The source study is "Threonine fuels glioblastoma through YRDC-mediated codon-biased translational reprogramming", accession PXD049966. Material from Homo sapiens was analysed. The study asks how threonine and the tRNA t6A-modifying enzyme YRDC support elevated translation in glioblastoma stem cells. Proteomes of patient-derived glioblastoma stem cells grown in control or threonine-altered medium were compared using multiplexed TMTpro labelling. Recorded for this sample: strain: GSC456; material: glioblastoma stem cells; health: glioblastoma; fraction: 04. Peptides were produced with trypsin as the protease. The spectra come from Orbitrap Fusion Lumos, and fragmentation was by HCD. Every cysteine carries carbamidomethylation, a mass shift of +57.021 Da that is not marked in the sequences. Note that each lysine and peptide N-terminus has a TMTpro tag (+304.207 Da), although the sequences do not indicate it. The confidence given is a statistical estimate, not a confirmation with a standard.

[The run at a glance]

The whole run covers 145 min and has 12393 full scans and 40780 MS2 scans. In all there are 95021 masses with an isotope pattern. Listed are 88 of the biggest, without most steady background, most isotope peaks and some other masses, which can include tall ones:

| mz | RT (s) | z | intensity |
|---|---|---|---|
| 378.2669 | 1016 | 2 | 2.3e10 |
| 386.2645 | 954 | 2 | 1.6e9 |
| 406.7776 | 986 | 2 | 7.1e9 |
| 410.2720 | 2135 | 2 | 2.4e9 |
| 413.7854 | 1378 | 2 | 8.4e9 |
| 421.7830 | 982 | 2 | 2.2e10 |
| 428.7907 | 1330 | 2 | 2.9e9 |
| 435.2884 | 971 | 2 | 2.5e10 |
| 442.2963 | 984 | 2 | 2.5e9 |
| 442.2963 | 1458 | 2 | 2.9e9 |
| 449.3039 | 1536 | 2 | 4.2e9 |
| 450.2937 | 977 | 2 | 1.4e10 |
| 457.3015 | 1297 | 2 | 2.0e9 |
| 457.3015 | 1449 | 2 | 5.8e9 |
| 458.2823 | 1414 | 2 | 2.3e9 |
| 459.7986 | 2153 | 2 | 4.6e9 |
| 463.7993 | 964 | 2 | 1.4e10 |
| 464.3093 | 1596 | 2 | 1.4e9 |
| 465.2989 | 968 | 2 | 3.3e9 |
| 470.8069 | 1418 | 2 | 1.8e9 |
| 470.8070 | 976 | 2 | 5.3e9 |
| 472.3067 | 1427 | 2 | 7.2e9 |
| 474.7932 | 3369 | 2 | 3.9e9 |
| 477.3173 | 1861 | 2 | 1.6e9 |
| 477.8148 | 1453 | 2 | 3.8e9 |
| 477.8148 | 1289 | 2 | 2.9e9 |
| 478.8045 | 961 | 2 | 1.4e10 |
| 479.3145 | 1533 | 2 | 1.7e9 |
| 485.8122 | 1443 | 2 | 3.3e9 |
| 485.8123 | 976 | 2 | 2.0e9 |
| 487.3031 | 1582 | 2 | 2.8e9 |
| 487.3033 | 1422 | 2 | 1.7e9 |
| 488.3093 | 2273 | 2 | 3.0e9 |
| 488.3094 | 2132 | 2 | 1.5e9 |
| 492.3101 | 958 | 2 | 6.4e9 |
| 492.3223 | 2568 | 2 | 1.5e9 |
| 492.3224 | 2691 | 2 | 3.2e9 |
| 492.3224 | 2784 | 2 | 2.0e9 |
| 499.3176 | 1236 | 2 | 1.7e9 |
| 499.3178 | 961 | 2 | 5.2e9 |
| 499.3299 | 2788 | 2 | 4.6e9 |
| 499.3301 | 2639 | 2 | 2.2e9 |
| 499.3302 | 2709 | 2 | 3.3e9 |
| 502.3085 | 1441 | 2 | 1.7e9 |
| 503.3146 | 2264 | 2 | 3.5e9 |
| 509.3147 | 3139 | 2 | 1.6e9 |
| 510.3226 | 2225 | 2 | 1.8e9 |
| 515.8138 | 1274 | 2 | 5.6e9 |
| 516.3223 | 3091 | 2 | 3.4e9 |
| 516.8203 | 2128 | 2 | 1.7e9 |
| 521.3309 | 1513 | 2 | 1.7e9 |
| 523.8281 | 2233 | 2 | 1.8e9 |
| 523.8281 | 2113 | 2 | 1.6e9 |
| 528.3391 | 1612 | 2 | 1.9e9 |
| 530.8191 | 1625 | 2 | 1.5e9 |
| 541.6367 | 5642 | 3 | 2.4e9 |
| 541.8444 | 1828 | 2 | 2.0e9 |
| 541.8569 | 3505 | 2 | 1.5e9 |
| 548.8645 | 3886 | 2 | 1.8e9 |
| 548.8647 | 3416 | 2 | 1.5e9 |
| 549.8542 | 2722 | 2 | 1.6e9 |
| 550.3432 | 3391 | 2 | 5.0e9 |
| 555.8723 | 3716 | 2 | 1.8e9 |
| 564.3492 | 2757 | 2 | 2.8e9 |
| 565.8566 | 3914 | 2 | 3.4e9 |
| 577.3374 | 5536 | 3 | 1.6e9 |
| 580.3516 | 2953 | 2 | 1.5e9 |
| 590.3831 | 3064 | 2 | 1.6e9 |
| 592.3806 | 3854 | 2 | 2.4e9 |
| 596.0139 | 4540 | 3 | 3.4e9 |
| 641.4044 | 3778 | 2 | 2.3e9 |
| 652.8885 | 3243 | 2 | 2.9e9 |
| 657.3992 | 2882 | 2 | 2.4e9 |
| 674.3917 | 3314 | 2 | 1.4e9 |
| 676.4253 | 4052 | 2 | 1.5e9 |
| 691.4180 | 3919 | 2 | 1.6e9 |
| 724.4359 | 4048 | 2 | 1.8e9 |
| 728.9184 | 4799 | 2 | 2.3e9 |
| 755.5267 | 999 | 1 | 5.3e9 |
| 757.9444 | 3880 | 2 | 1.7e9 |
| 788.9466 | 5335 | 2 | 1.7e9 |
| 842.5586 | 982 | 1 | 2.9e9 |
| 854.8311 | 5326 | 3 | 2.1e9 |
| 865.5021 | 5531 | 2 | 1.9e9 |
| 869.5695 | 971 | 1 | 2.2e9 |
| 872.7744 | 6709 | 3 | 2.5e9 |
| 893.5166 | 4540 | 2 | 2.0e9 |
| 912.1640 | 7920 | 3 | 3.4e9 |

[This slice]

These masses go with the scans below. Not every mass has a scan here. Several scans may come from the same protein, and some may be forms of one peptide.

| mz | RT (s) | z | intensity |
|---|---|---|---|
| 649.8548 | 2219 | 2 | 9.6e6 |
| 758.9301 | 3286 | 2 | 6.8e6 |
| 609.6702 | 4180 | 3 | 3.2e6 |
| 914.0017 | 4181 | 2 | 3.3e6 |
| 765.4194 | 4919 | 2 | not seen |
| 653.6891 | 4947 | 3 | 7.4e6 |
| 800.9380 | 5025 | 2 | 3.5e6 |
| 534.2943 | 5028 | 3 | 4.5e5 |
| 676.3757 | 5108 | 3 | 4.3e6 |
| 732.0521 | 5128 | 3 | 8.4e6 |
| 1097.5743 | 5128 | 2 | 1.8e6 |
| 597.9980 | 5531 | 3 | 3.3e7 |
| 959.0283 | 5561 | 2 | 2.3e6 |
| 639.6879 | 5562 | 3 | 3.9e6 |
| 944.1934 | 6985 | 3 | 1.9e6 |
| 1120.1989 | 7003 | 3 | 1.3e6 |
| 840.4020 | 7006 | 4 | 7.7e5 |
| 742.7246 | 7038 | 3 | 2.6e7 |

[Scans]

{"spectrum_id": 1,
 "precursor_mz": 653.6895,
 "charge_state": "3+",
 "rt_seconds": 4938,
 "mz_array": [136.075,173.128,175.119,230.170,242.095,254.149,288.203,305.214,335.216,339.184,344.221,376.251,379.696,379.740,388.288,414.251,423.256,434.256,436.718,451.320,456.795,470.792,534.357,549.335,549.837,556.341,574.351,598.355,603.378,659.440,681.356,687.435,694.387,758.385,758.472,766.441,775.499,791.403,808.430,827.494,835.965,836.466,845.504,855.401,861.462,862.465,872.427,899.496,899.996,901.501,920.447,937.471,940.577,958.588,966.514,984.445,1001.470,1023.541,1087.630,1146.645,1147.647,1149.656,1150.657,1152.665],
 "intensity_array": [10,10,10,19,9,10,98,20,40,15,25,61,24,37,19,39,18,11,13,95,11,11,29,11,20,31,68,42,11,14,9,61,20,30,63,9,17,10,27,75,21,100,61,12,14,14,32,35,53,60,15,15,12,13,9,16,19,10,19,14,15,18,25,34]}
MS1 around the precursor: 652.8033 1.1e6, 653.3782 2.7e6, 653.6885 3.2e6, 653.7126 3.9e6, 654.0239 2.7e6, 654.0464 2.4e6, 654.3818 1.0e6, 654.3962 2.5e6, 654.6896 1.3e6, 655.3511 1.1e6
Fragment matches: 451.32 -> y1 +K, 598.36 -> y2 +M[+15.9949], 758.39 -> y3 +C, 379.70 -> y3^2, 872.43 -> y4 +N, 436.72 -> y4^2, 1001.47 -> y5 +E, 376.25 -> b1 +A, 574.35 -> b3 +PT, 687.44 -> b4 +L, 758.47 -> b5 +A, 845.50 -> b6 +S, 958.59 -> b7 +L, 1087.63 -> b8 +E, 534.36 -> y2-64, 694.39 -> y3-64, 808.43 -> y4-64, 855.40 -> y4-17, 937.47 -> y5-64, 984.45 -> y5-17, 556.34 -> b3-18, 827.49 -> b6-18, 940.58 -> b7-18, 659.44 -> a4, 305.21 -> cleaved tag
Potential peptides:
* APTLASLENCM[+15.9949]K (prob. 0.99)
Source protein: Translocation protein SEC63 homolog (SEC63, Q9UGP8)

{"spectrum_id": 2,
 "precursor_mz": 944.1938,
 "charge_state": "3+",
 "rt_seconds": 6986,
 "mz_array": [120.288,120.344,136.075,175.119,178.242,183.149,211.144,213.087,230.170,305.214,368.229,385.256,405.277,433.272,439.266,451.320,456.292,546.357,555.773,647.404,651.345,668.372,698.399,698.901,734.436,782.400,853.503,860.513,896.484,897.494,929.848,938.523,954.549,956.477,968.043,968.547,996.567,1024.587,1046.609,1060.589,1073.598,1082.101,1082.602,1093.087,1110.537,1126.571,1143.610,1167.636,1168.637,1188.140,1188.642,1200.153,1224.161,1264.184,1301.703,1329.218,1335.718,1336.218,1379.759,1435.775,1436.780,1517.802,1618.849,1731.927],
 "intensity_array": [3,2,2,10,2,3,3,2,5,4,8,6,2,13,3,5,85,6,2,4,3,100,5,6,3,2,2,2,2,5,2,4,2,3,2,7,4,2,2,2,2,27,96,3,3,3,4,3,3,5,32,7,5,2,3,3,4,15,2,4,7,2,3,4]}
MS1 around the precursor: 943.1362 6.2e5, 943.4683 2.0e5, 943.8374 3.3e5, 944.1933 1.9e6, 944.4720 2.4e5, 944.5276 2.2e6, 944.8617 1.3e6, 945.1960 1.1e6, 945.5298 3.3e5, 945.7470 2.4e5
Fragment matches: 175.12 -> y1 +R, 385.26 -> y3 +PI, 456.29 -> y4 +A, 668.37 -> y6 +PD, 896.48 -> y8 +LD, 1126.57 -> y10 +TE, 1435.78 -> y13 +PLV, 433.27 -> b1 +Q, 546.36 -> b2 +L, 647.40 -> b3 +T, 734.44 -> b4 +S, 897.49 -> b5 +Y, 996.57 -> b6 +V, 698.40 -> b10^2, 968.04 -> b15^2, 1024.59 -> b16^2 +L, 1082.10 -> b17^2 +D, 1188.14 -> b19^2 +PD, 368.23 -> y3-17, 439.27 -> y4-17, 651.35 -> y6-17, 1073.60 -> b17-17^2, 405.28 -> a1, 938.52 -> prec-17^3, 183.15 -> int(PL-28), 211.14 -> int(PL), 213.09 -> int(DP), 136.08 -> Imm-Y, 305.21 -> cleaved tag, 698.90 -> b10^2 isotope, 1436.78 -> y13 isotope
Potential peptides:
* QLTSYVGSVRPLVTELDPDAPIR (prob. 0.99)
Source protein: Nuclear pore complex protein Nup107 (NUP107, P57740)

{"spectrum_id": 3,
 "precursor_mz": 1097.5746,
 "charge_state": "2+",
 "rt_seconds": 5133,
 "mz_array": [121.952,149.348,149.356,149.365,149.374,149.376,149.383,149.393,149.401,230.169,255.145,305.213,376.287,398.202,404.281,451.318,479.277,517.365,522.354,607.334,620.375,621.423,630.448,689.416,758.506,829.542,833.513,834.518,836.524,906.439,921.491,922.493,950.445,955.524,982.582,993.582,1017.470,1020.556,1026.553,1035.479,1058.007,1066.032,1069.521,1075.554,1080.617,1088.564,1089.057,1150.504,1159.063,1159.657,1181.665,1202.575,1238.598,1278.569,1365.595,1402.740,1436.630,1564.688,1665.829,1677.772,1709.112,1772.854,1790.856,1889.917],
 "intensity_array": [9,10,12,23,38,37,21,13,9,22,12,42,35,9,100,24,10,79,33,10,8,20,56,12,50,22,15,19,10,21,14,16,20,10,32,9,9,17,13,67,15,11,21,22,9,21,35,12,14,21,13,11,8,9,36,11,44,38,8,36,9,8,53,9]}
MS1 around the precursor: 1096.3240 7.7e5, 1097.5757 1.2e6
Fragment matches: 906.44 -> y8, 1035.48 -> y9 +E, 1150.50 -> y10 +D, 1278.57 -> y11 +Q, 1365.60 -> y12 +S, 1436.63 -> y13 +A, 1564.69 -> y14 +Q, 1677.77 -> y15 +L, 1790.86 -> y16 +L, 404.28 -> b1 +V, 517.37 -> b2 +L, 630.45 -> b3 +L, 758.51 -> b4 +Q, 829.54 -> b5 +A, 1159.66 -> b8 +SQD, 1402.74 -> b10 +EN, 255.15 -> y2-17, 1017.47 -> y9-18, 1772.85 -> y16-18, 376.29 -> a1, 1088.56 -> prec-18^2, 1089.06 -> prec-17^2, 305.21 -> cleaved tag
Potential peptides:
* VLLQASQDENFGNTTPR (prob. 0.99)
Source protein: Nuclear pore complex protein Nup107 (NUP107, P57740)

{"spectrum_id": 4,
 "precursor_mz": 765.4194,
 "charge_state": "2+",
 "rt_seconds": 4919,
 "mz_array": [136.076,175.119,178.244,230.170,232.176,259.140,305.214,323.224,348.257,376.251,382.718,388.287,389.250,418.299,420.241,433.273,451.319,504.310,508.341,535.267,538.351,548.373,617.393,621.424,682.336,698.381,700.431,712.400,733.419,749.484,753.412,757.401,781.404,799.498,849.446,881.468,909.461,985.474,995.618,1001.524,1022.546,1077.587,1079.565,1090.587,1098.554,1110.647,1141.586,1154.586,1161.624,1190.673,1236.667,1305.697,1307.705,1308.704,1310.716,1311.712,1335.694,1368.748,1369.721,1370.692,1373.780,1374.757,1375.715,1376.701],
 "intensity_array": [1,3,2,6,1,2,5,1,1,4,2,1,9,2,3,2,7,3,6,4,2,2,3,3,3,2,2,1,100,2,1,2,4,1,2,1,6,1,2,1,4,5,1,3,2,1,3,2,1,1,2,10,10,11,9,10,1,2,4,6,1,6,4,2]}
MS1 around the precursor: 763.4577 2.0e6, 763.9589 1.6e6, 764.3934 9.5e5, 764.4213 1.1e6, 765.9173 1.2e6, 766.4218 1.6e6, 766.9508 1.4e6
Fragment matches: 175.12 -> y1 +R, 389.25 -> y3 +IT, 1154.59 -> y10, 376.25 -> b1 +A, 433.27 -> b2 +G, 504.31 -> b3 +A, 617.39 -> b4 +L, 1141.59 -> b8, 259.14 -> y2-17, 849.45 -> y7-64, 1090.59 -> y10-64, 700.43 -> b5-64, 799.50 -> b6-64, 1077.59 -> b8-64, 1190.67 -> b9-64, 1236.67 -> b9-18, 348.26 -> a1, 733.42 -> prec-64^2, 136.08 -> Imm-Y, 305.21 -> cleaved tag
Potential peptides:
* AGALM[+15.9949]VYDITR (prob. 0.70)
* something unlisted (prob. 0.30)
Source protein: Ras-related protein Rab-14 (RAB14, P61106), if the peptide is right

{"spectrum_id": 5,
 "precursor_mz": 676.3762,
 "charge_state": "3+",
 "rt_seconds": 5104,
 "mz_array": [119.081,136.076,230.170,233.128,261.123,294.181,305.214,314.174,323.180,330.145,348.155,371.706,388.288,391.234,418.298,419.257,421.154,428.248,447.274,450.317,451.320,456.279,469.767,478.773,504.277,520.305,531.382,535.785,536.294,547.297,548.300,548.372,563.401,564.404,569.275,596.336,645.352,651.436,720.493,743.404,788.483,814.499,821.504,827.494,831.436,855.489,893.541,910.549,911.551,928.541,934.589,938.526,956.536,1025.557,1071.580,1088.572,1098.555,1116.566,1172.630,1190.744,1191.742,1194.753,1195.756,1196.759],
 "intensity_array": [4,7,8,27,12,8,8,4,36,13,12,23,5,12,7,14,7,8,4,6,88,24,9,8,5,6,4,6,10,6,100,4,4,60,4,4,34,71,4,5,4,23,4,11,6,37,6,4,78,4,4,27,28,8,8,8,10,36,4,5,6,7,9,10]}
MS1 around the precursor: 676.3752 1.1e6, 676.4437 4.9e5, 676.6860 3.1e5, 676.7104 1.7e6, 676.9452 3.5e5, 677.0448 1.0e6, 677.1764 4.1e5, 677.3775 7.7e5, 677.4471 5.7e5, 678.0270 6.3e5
Fragment matches: 451.32 -> y1 +K, 564.40 -> y2 +L, 651.44 -> y3 +S, 814.50 -> y4 +Y, 911.55 -> y5 +P, 456.28 -> y5^2, 1071.58 -> y6 +C, 536.29 -> y6^2, 1172.63 -> y7 +T, 419.26 -> b1 +N, 548.30 -> b2 +E, 645.35 -> b3 +P, 855.49 -> b5 +PL, 956.54 -> b6 +T, 1116.57 -> b7 +C, 893.54 -> y5-18, 447.27 -> y5-18^2, 938.53 -> b6-18, 1098.56 -> b7-18, 520.31 -> a2, 827.49 -> a5, 928.54 -> a6, 1088.57 -> a7, 233.13 -> int(PY-28), 261.12 -> int(PY), 330.15 -> int(PYS-18), 348.16 -> int(PYS), 421.15 -> int(CPY), 569.28 -> int(PPLTC), 136.08 -> Imm-Y, 305.21 -> cleaved tag
Potential peptides:
* NEPPLTCPYSLK (prob. 0.99)
Source protein: Translocation protein SEC63 homolog (SEC63, Q9UGP8)

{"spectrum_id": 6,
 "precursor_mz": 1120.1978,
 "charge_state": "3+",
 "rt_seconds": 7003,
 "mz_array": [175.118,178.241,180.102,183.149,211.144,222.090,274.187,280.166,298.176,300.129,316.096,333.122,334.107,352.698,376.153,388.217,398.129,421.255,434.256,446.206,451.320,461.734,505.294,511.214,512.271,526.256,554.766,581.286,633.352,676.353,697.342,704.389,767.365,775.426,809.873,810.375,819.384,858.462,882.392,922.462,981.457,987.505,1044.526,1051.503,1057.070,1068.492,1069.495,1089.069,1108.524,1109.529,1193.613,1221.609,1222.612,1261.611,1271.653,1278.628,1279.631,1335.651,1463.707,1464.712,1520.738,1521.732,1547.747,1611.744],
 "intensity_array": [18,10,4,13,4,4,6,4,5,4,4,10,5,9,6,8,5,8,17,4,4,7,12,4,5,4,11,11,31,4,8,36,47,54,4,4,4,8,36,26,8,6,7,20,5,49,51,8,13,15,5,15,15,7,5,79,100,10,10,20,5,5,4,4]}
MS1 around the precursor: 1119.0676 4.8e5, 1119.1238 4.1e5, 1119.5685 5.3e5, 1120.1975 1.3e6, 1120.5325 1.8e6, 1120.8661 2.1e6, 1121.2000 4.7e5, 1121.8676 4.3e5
Fragment matches: 175.12 -> y1 +R, 274.19 -> y2 +V, 421.26 -> y3 +F, 581.29 -> y4 +C, 767.37 -> y5 +W, 882.39 -> y6 +D, 981.46 -> y7 +V, 1068.49 -> y8 +S, 1278.63 -> y10 +PI, 1463.71 -> y12 +GQ, 1069.50 -> y18^2, 434.26 -> b1 +E, 505.29 -> b2 +A, 633.35 -> b3 +Q, 704.39 -> b4 +A, 775.43 -> b5 +A, 922.46 -> b6 +M[+15.9949], 1051.50 -> b7 +E, 1108.52 -> b8 +G, 1221.61 -> b9 +L, 1335.65 -> b10 +N, 1520.74 -> b12 +GQ, 1261.61 -> y10-17, 858.46 -> b6-64, 987.51 -> b7-64, 1044.53 -> b8-64, 1271.65 -> b10-64, 1193.61 -> a9, 183.15 -> int(PI-28), 211.14 -> int(PI), 280.17 -> int(PIS-18), 298.18 -> int(PIS), 300.13 -> int(NGQ), 316.10 -> int(M[+15.9949]EG-18), 333.12 -> int(M[+15.9949]GQ), 334.11 -> int(M[+15.9949]EG), 376.15 -> int(DLM[+15.9949]), 446.21 -> int(LM[+15.9949]GQ), 512.27 -> int(PISVD), 1109.53 -> b8 isotope, 1222.61 -> b9 isotope, 1279.63 -> y10 isotope, 1521.73 -> b12 isotope
Potential peptides:
* EAQAAM[+15.9949]EGLNGQDLM[+15.9949]GQPISVDWCFVR (prob. 0.99)
Source protein: RNA-binding protein 8A (RBM8A, Q9Y5S9)

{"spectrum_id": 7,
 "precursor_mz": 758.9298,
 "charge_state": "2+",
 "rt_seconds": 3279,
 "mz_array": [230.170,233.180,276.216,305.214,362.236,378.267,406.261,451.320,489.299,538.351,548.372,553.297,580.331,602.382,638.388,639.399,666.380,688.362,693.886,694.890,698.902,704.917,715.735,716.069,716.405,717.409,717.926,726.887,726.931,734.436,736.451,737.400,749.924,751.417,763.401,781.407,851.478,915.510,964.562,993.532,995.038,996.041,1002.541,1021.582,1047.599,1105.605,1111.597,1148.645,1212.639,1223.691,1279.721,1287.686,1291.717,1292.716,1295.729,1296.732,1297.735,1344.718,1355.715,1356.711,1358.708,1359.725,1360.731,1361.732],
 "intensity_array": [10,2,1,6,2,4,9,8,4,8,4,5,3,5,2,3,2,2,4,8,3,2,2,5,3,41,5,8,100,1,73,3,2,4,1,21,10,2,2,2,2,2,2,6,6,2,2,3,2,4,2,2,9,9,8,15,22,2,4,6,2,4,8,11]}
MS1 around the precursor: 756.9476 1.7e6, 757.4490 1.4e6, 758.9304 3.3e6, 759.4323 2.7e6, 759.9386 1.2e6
Fragment matches: 451.32 -> y1 +K, 538.35 -> y2 +S, 639.40 -> y3 +T, 736.45 -> y4 +P, 851.48 -> y5 +D, 964.56 -> y6 +I, 1111.60 -> y7 +M[+15.9949], 406.26 -> b1 +T, 553.30 -> b2 +M[+15.9949], 666.38 -> b3 +I, 781.41 -> b4 +D, 1047.60 -> y7-64, 489.30 -> b2-64, 602.38 -> b3-64, 717.41 -> b4-64, 763.40 -> b4-18, 915.51 -> b6-64, 1002.54 -> b7-64, 378.27 -> a1, 638.39 -> a3, 726.93 -> prec-64^2, 749.92 -> prec-18^2, 305.21 -> cleaved tag
Potential peptides:
* TM[+15.9949]IDPTSK (prob. 0.99)
Source protein: Beta-parvin (PARVB, Q9HBI1)

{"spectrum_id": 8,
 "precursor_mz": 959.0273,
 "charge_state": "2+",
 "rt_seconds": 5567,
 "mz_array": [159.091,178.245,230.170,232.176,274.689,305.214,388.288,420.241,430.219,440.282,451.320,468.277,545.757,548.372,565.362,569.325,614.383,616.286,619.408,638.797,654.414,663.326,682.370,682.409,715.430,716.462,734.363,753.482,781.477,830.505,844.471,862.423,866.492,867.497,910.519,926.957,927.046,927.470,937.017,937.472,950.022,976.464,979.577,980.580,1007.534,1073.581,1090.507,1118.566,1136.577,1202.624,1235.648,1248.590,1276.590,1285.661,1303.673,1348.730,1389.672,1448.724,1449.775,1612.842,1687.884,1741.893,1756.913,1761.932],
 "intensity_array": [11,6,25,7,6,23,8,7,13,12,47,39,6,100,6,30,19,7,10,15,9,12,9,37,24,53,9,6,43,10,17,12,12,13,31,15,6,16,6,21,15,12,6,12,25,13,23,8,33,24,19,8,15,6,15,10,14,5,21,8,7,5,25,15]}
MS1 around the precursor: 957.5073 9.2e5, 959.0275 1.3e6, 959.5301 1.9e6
Fragment matches: 451.32 -> y1 +K, 614.38 -> y2 +Y, 715.43 -> y3 +T, 844.47 -> y4 +E, 1007.53 -> y5 +Y, 1136.58 -> y6 +E, 1235.65 -> y7 +V, 1348.73 -> y8 +L, 1449.78 -> y9 +T, 468.28 -> b1 +Y, 569.33 -> b2 +T, 682.41 -> b3 +L, 781.48 -> b4 +V, 910.52 -> b5 +E, 1073.58 -> b6 +Y, 1202.62 -> b7 +E, 1303.67 -> b8 +T, 1118.57 -> y6-18, 1285.66 -> b8-18, 1448.72 -> b9-18, 440.28 -> a1, 654.41 -> a3, 753.48 -> a4, 950.02 -> prec-18^2, 305.21 -> cleaved tag
Potential peptides:
* YTLVEYETYK (prob. 0.99)
Source protein: RNA-binding protein 8A (RBM8A, Q9Y5S9)

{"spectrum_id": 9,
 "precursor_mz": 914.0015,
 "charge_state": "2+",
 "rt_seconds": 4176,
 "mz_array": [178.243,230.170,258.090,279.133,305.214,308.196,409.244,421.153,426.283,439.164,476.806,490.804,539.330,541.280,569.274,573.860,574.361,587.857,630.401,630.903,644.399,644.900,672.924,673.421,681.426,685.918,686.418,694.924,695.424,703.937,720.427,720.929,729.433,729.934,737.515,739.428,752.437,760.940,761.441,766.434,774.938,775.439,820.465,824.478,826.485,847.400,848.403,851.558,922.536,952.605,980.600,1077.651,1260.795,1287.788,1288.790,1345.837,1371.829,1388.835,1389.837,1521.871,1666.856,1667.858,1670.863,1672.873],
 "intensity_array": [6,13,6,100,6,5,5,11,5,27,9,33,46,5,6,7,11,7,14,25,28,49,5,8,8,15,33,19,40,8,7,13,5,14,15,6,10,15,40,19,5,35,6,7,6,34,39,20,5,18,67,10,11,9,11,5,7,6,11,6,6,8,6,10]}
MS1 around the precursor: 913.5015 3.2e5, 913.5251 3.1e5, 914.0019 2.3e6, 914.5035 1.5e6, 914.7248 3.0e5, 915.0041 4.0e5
Fragment matches: 279.13 -> y2 +PY, 439.16 -> y3 +C, 847.40 -> y7, 737.52 -> b1 +K, 851.56 -> b2 +N, 980.60 -> b3 +E, 1077.65 -> b4 +P, 587.86 -> b5^2 +P, 1287.79 -> b6 +L, 644.40 -> b6^2, 1388.84 -> b7 +T, 694.92 -> b7^2, 774.94 -> b8^2 +C, 421.15 -> y3-18, 685.92 -> b7-18^2, 952.61 -> a3, 258.09 -> int(CP), 308.20 -> int(PPL), 409.24 -> int(PPLT), 569.27 -> int(PPLTC), 305.21 -> cleaved tag, 1288.79 -> b6 isotope
Potential peptides:
* KNEPPLTCPY (prob. 0.99)
Source protein: Translocation protein SEC63 homolog (SEC63, Q9UGP8)

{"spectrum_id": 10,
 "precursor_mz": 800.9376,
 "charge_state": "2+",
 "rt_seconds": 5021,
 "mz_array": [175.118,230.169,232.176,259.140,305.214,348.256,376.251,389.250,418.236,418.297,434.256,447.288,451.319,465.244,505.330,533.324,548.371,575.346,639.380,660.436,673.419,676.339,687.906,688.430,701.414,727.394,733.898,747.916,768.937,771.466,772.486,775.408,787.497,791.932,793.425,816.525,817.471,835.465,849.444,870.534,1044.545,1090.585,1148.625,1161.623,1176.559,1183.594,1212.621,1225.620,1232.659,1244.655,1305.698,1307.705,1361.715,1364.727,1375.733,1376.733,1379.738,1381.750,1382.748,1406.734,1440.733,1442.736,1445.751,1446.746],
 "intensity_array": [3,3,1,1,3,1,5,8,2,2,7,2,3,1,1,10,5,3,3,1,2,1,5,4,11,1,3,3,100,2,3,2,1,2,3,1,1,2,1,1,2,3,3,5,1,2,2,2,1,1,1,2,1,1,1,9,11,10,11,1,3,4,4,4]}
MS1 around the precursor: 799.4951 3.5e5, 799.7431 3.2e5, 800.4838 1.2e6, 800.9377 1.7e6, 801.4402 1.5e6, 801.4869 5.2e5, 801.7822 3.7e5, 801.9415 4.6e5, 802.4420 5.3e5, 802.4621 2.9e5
Fragment matches: 175.12 -> y1 +R, 389.25 -> y3 +IT, 1225.62 -> y11, 376.25 -> b1 +A, 447.29 -> b2 +A, 575.35 -> b4 +GA, 688.43 -> b5 +L, 835.47 -> b6 +M[+15.9949], 1212.62 -> b9 +VYD, 259.14 -> y2-17, 849.44 -> y7-64, 1090.59 -> y10-64, 1161.62 -> y11-64, 771.47 -> b6-64, 870.53 -> b7-64, 1148.63 -> b9-64, 1307.71 -> b10-18, 348.26 -> a1, 660.44 -> a5, 768.94 -> prec-64^2, 791.93 -> prec-18^2, 305.21 -> cleaved tag
Potential peptides:
* AAGALM[+15.9949]VYDITR (prob. 0.85)
* something unlisted (prob. 0.15)
Source protein: Ras-related protein Rab-14 (RAB14, P61106)

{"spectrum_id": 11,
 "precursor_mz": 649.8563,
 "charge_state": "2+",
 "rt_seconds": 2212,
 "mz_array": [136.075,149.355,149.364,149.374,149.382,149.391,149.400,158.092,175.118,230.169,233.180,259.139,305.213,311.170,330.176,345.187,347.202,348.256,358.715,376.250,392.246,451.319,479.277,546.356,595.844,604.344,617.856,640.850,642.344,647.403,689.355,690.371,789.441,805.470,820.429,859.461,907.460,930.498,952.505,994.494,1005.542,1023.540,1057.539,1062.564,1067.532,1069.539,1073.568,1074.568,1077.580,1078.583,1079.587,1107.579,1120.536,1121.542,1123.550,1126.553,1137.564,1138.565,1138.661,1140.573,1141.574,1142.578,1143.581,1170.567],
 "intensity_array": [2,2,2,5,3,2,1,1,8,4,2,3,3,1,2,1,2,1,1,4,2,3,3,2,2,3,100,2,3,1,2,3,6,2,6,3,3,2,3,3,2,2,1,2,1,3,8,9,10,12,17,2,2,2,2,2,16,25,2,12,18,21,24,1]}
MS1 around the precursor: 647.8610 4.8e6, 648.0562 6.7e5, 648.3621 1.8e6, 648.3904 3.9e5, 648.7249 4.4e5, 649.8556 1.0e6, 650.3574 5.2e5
Fragment matches: 175.12 -> y1 +R, 347.20 -> y3 +AT, 376.25 -> b1 +A, 546.36 -> b3 +GI, 647.40 -> b4 +T, 805.47 -> b6 +SA, 952.51 -> b7 +M[+15.9949], 1023.54 -> b8 +A, 158.09 -> y1-17, 259.14 -> y2-17, 330.18 -> y3-17, 689.36 -> y7-64, 859.46 -> y9-64, 348.26 -> a1, 617.86 -> prec-64^2, 640.85 -> prec-18^2, 305.21 -> cleaved tag
Potential peptides:
* AGITSAM[+15.9949]ATR (prob. 0.90)
Source protein: Protein unc-13 homolog B (UNC13B, O14795)

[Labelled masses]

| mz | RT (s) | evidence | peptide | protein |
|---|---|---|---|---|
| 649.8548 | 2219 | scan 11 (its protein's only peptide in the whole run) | AGITSAM[+15.9949]ATR | UNC13B (rests on one peptide) |
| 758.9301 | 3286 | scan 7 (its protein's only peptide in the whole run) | TM[+15.9949]IDPTSK | PARVB (rests on one peptide) |
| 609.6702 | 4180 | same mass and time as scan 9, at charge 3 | KNEPPLTCPY | SEC63 |
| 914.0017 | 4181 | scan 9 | KNEPPLTCPY | SEC63 |
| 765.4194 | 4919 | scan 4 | AGALM[+15.9949]VYDITR (uncertain) | RAB14, if the peptide is right |
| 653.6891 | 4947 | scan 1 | APTLASLENCM[+15.9949]K | SEC63 |
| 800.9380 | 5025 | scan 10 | AAGALM[+15.9949]VYDITR | RAB14 |
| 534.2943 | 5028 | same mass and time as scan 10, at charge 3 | AAGALM[+15.9949]VYDITR | RAB14 |
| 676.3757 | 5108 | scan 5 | NEPPLTCPYSLK | SEC63 |
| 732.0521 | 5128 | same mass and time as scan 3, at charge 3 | VLLQASQDENFGNTTPR | NUP107 |
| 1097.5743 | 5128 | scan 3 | VLLQASQDENFGNTTPR | NUP107 |
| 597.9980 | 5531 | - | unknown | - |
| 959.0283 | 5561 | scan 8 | YTLVEYETYK | RBM8A |
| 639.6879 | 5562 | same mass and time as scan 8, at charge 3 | YTLVEYETYK | RBM8A |
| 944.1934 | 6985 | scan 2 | QLTSYVGSVRPLVTELDPDAPIR | NUP107 |
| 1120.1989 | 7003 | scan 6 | EAQAAM[+15.9949]EGLNGQDLM[+15.9949]GQPISVDWCFVR | RBM8A |
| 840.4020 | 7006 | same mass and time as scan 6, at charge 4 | EAQAAM[+15.9949]EGLNGQDLM[+15.9949]GQPISVDWCFVR | RBM8A |
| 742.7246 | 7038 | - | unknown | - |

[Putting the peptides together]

- Scans 1, 5 and 9: 3 peptides of Translocation protein SEC63 homolog (SEC63, Q9UGP8). These scans cover residues 288-300 and 357-368 of its 760 residues.
- Scans 2 and 3: 2 peptides of Nuclear pore complex protein Nup107 (NUP107, P57740). These scans cover residues 32-48 and 308-330 of its 925 residues.
- Scans 6 and 8: 2 peptides of RNA-binding protein 8A (RBM8A, Q9Y5S9). These scans cover residues 116-152 of its 174 residues.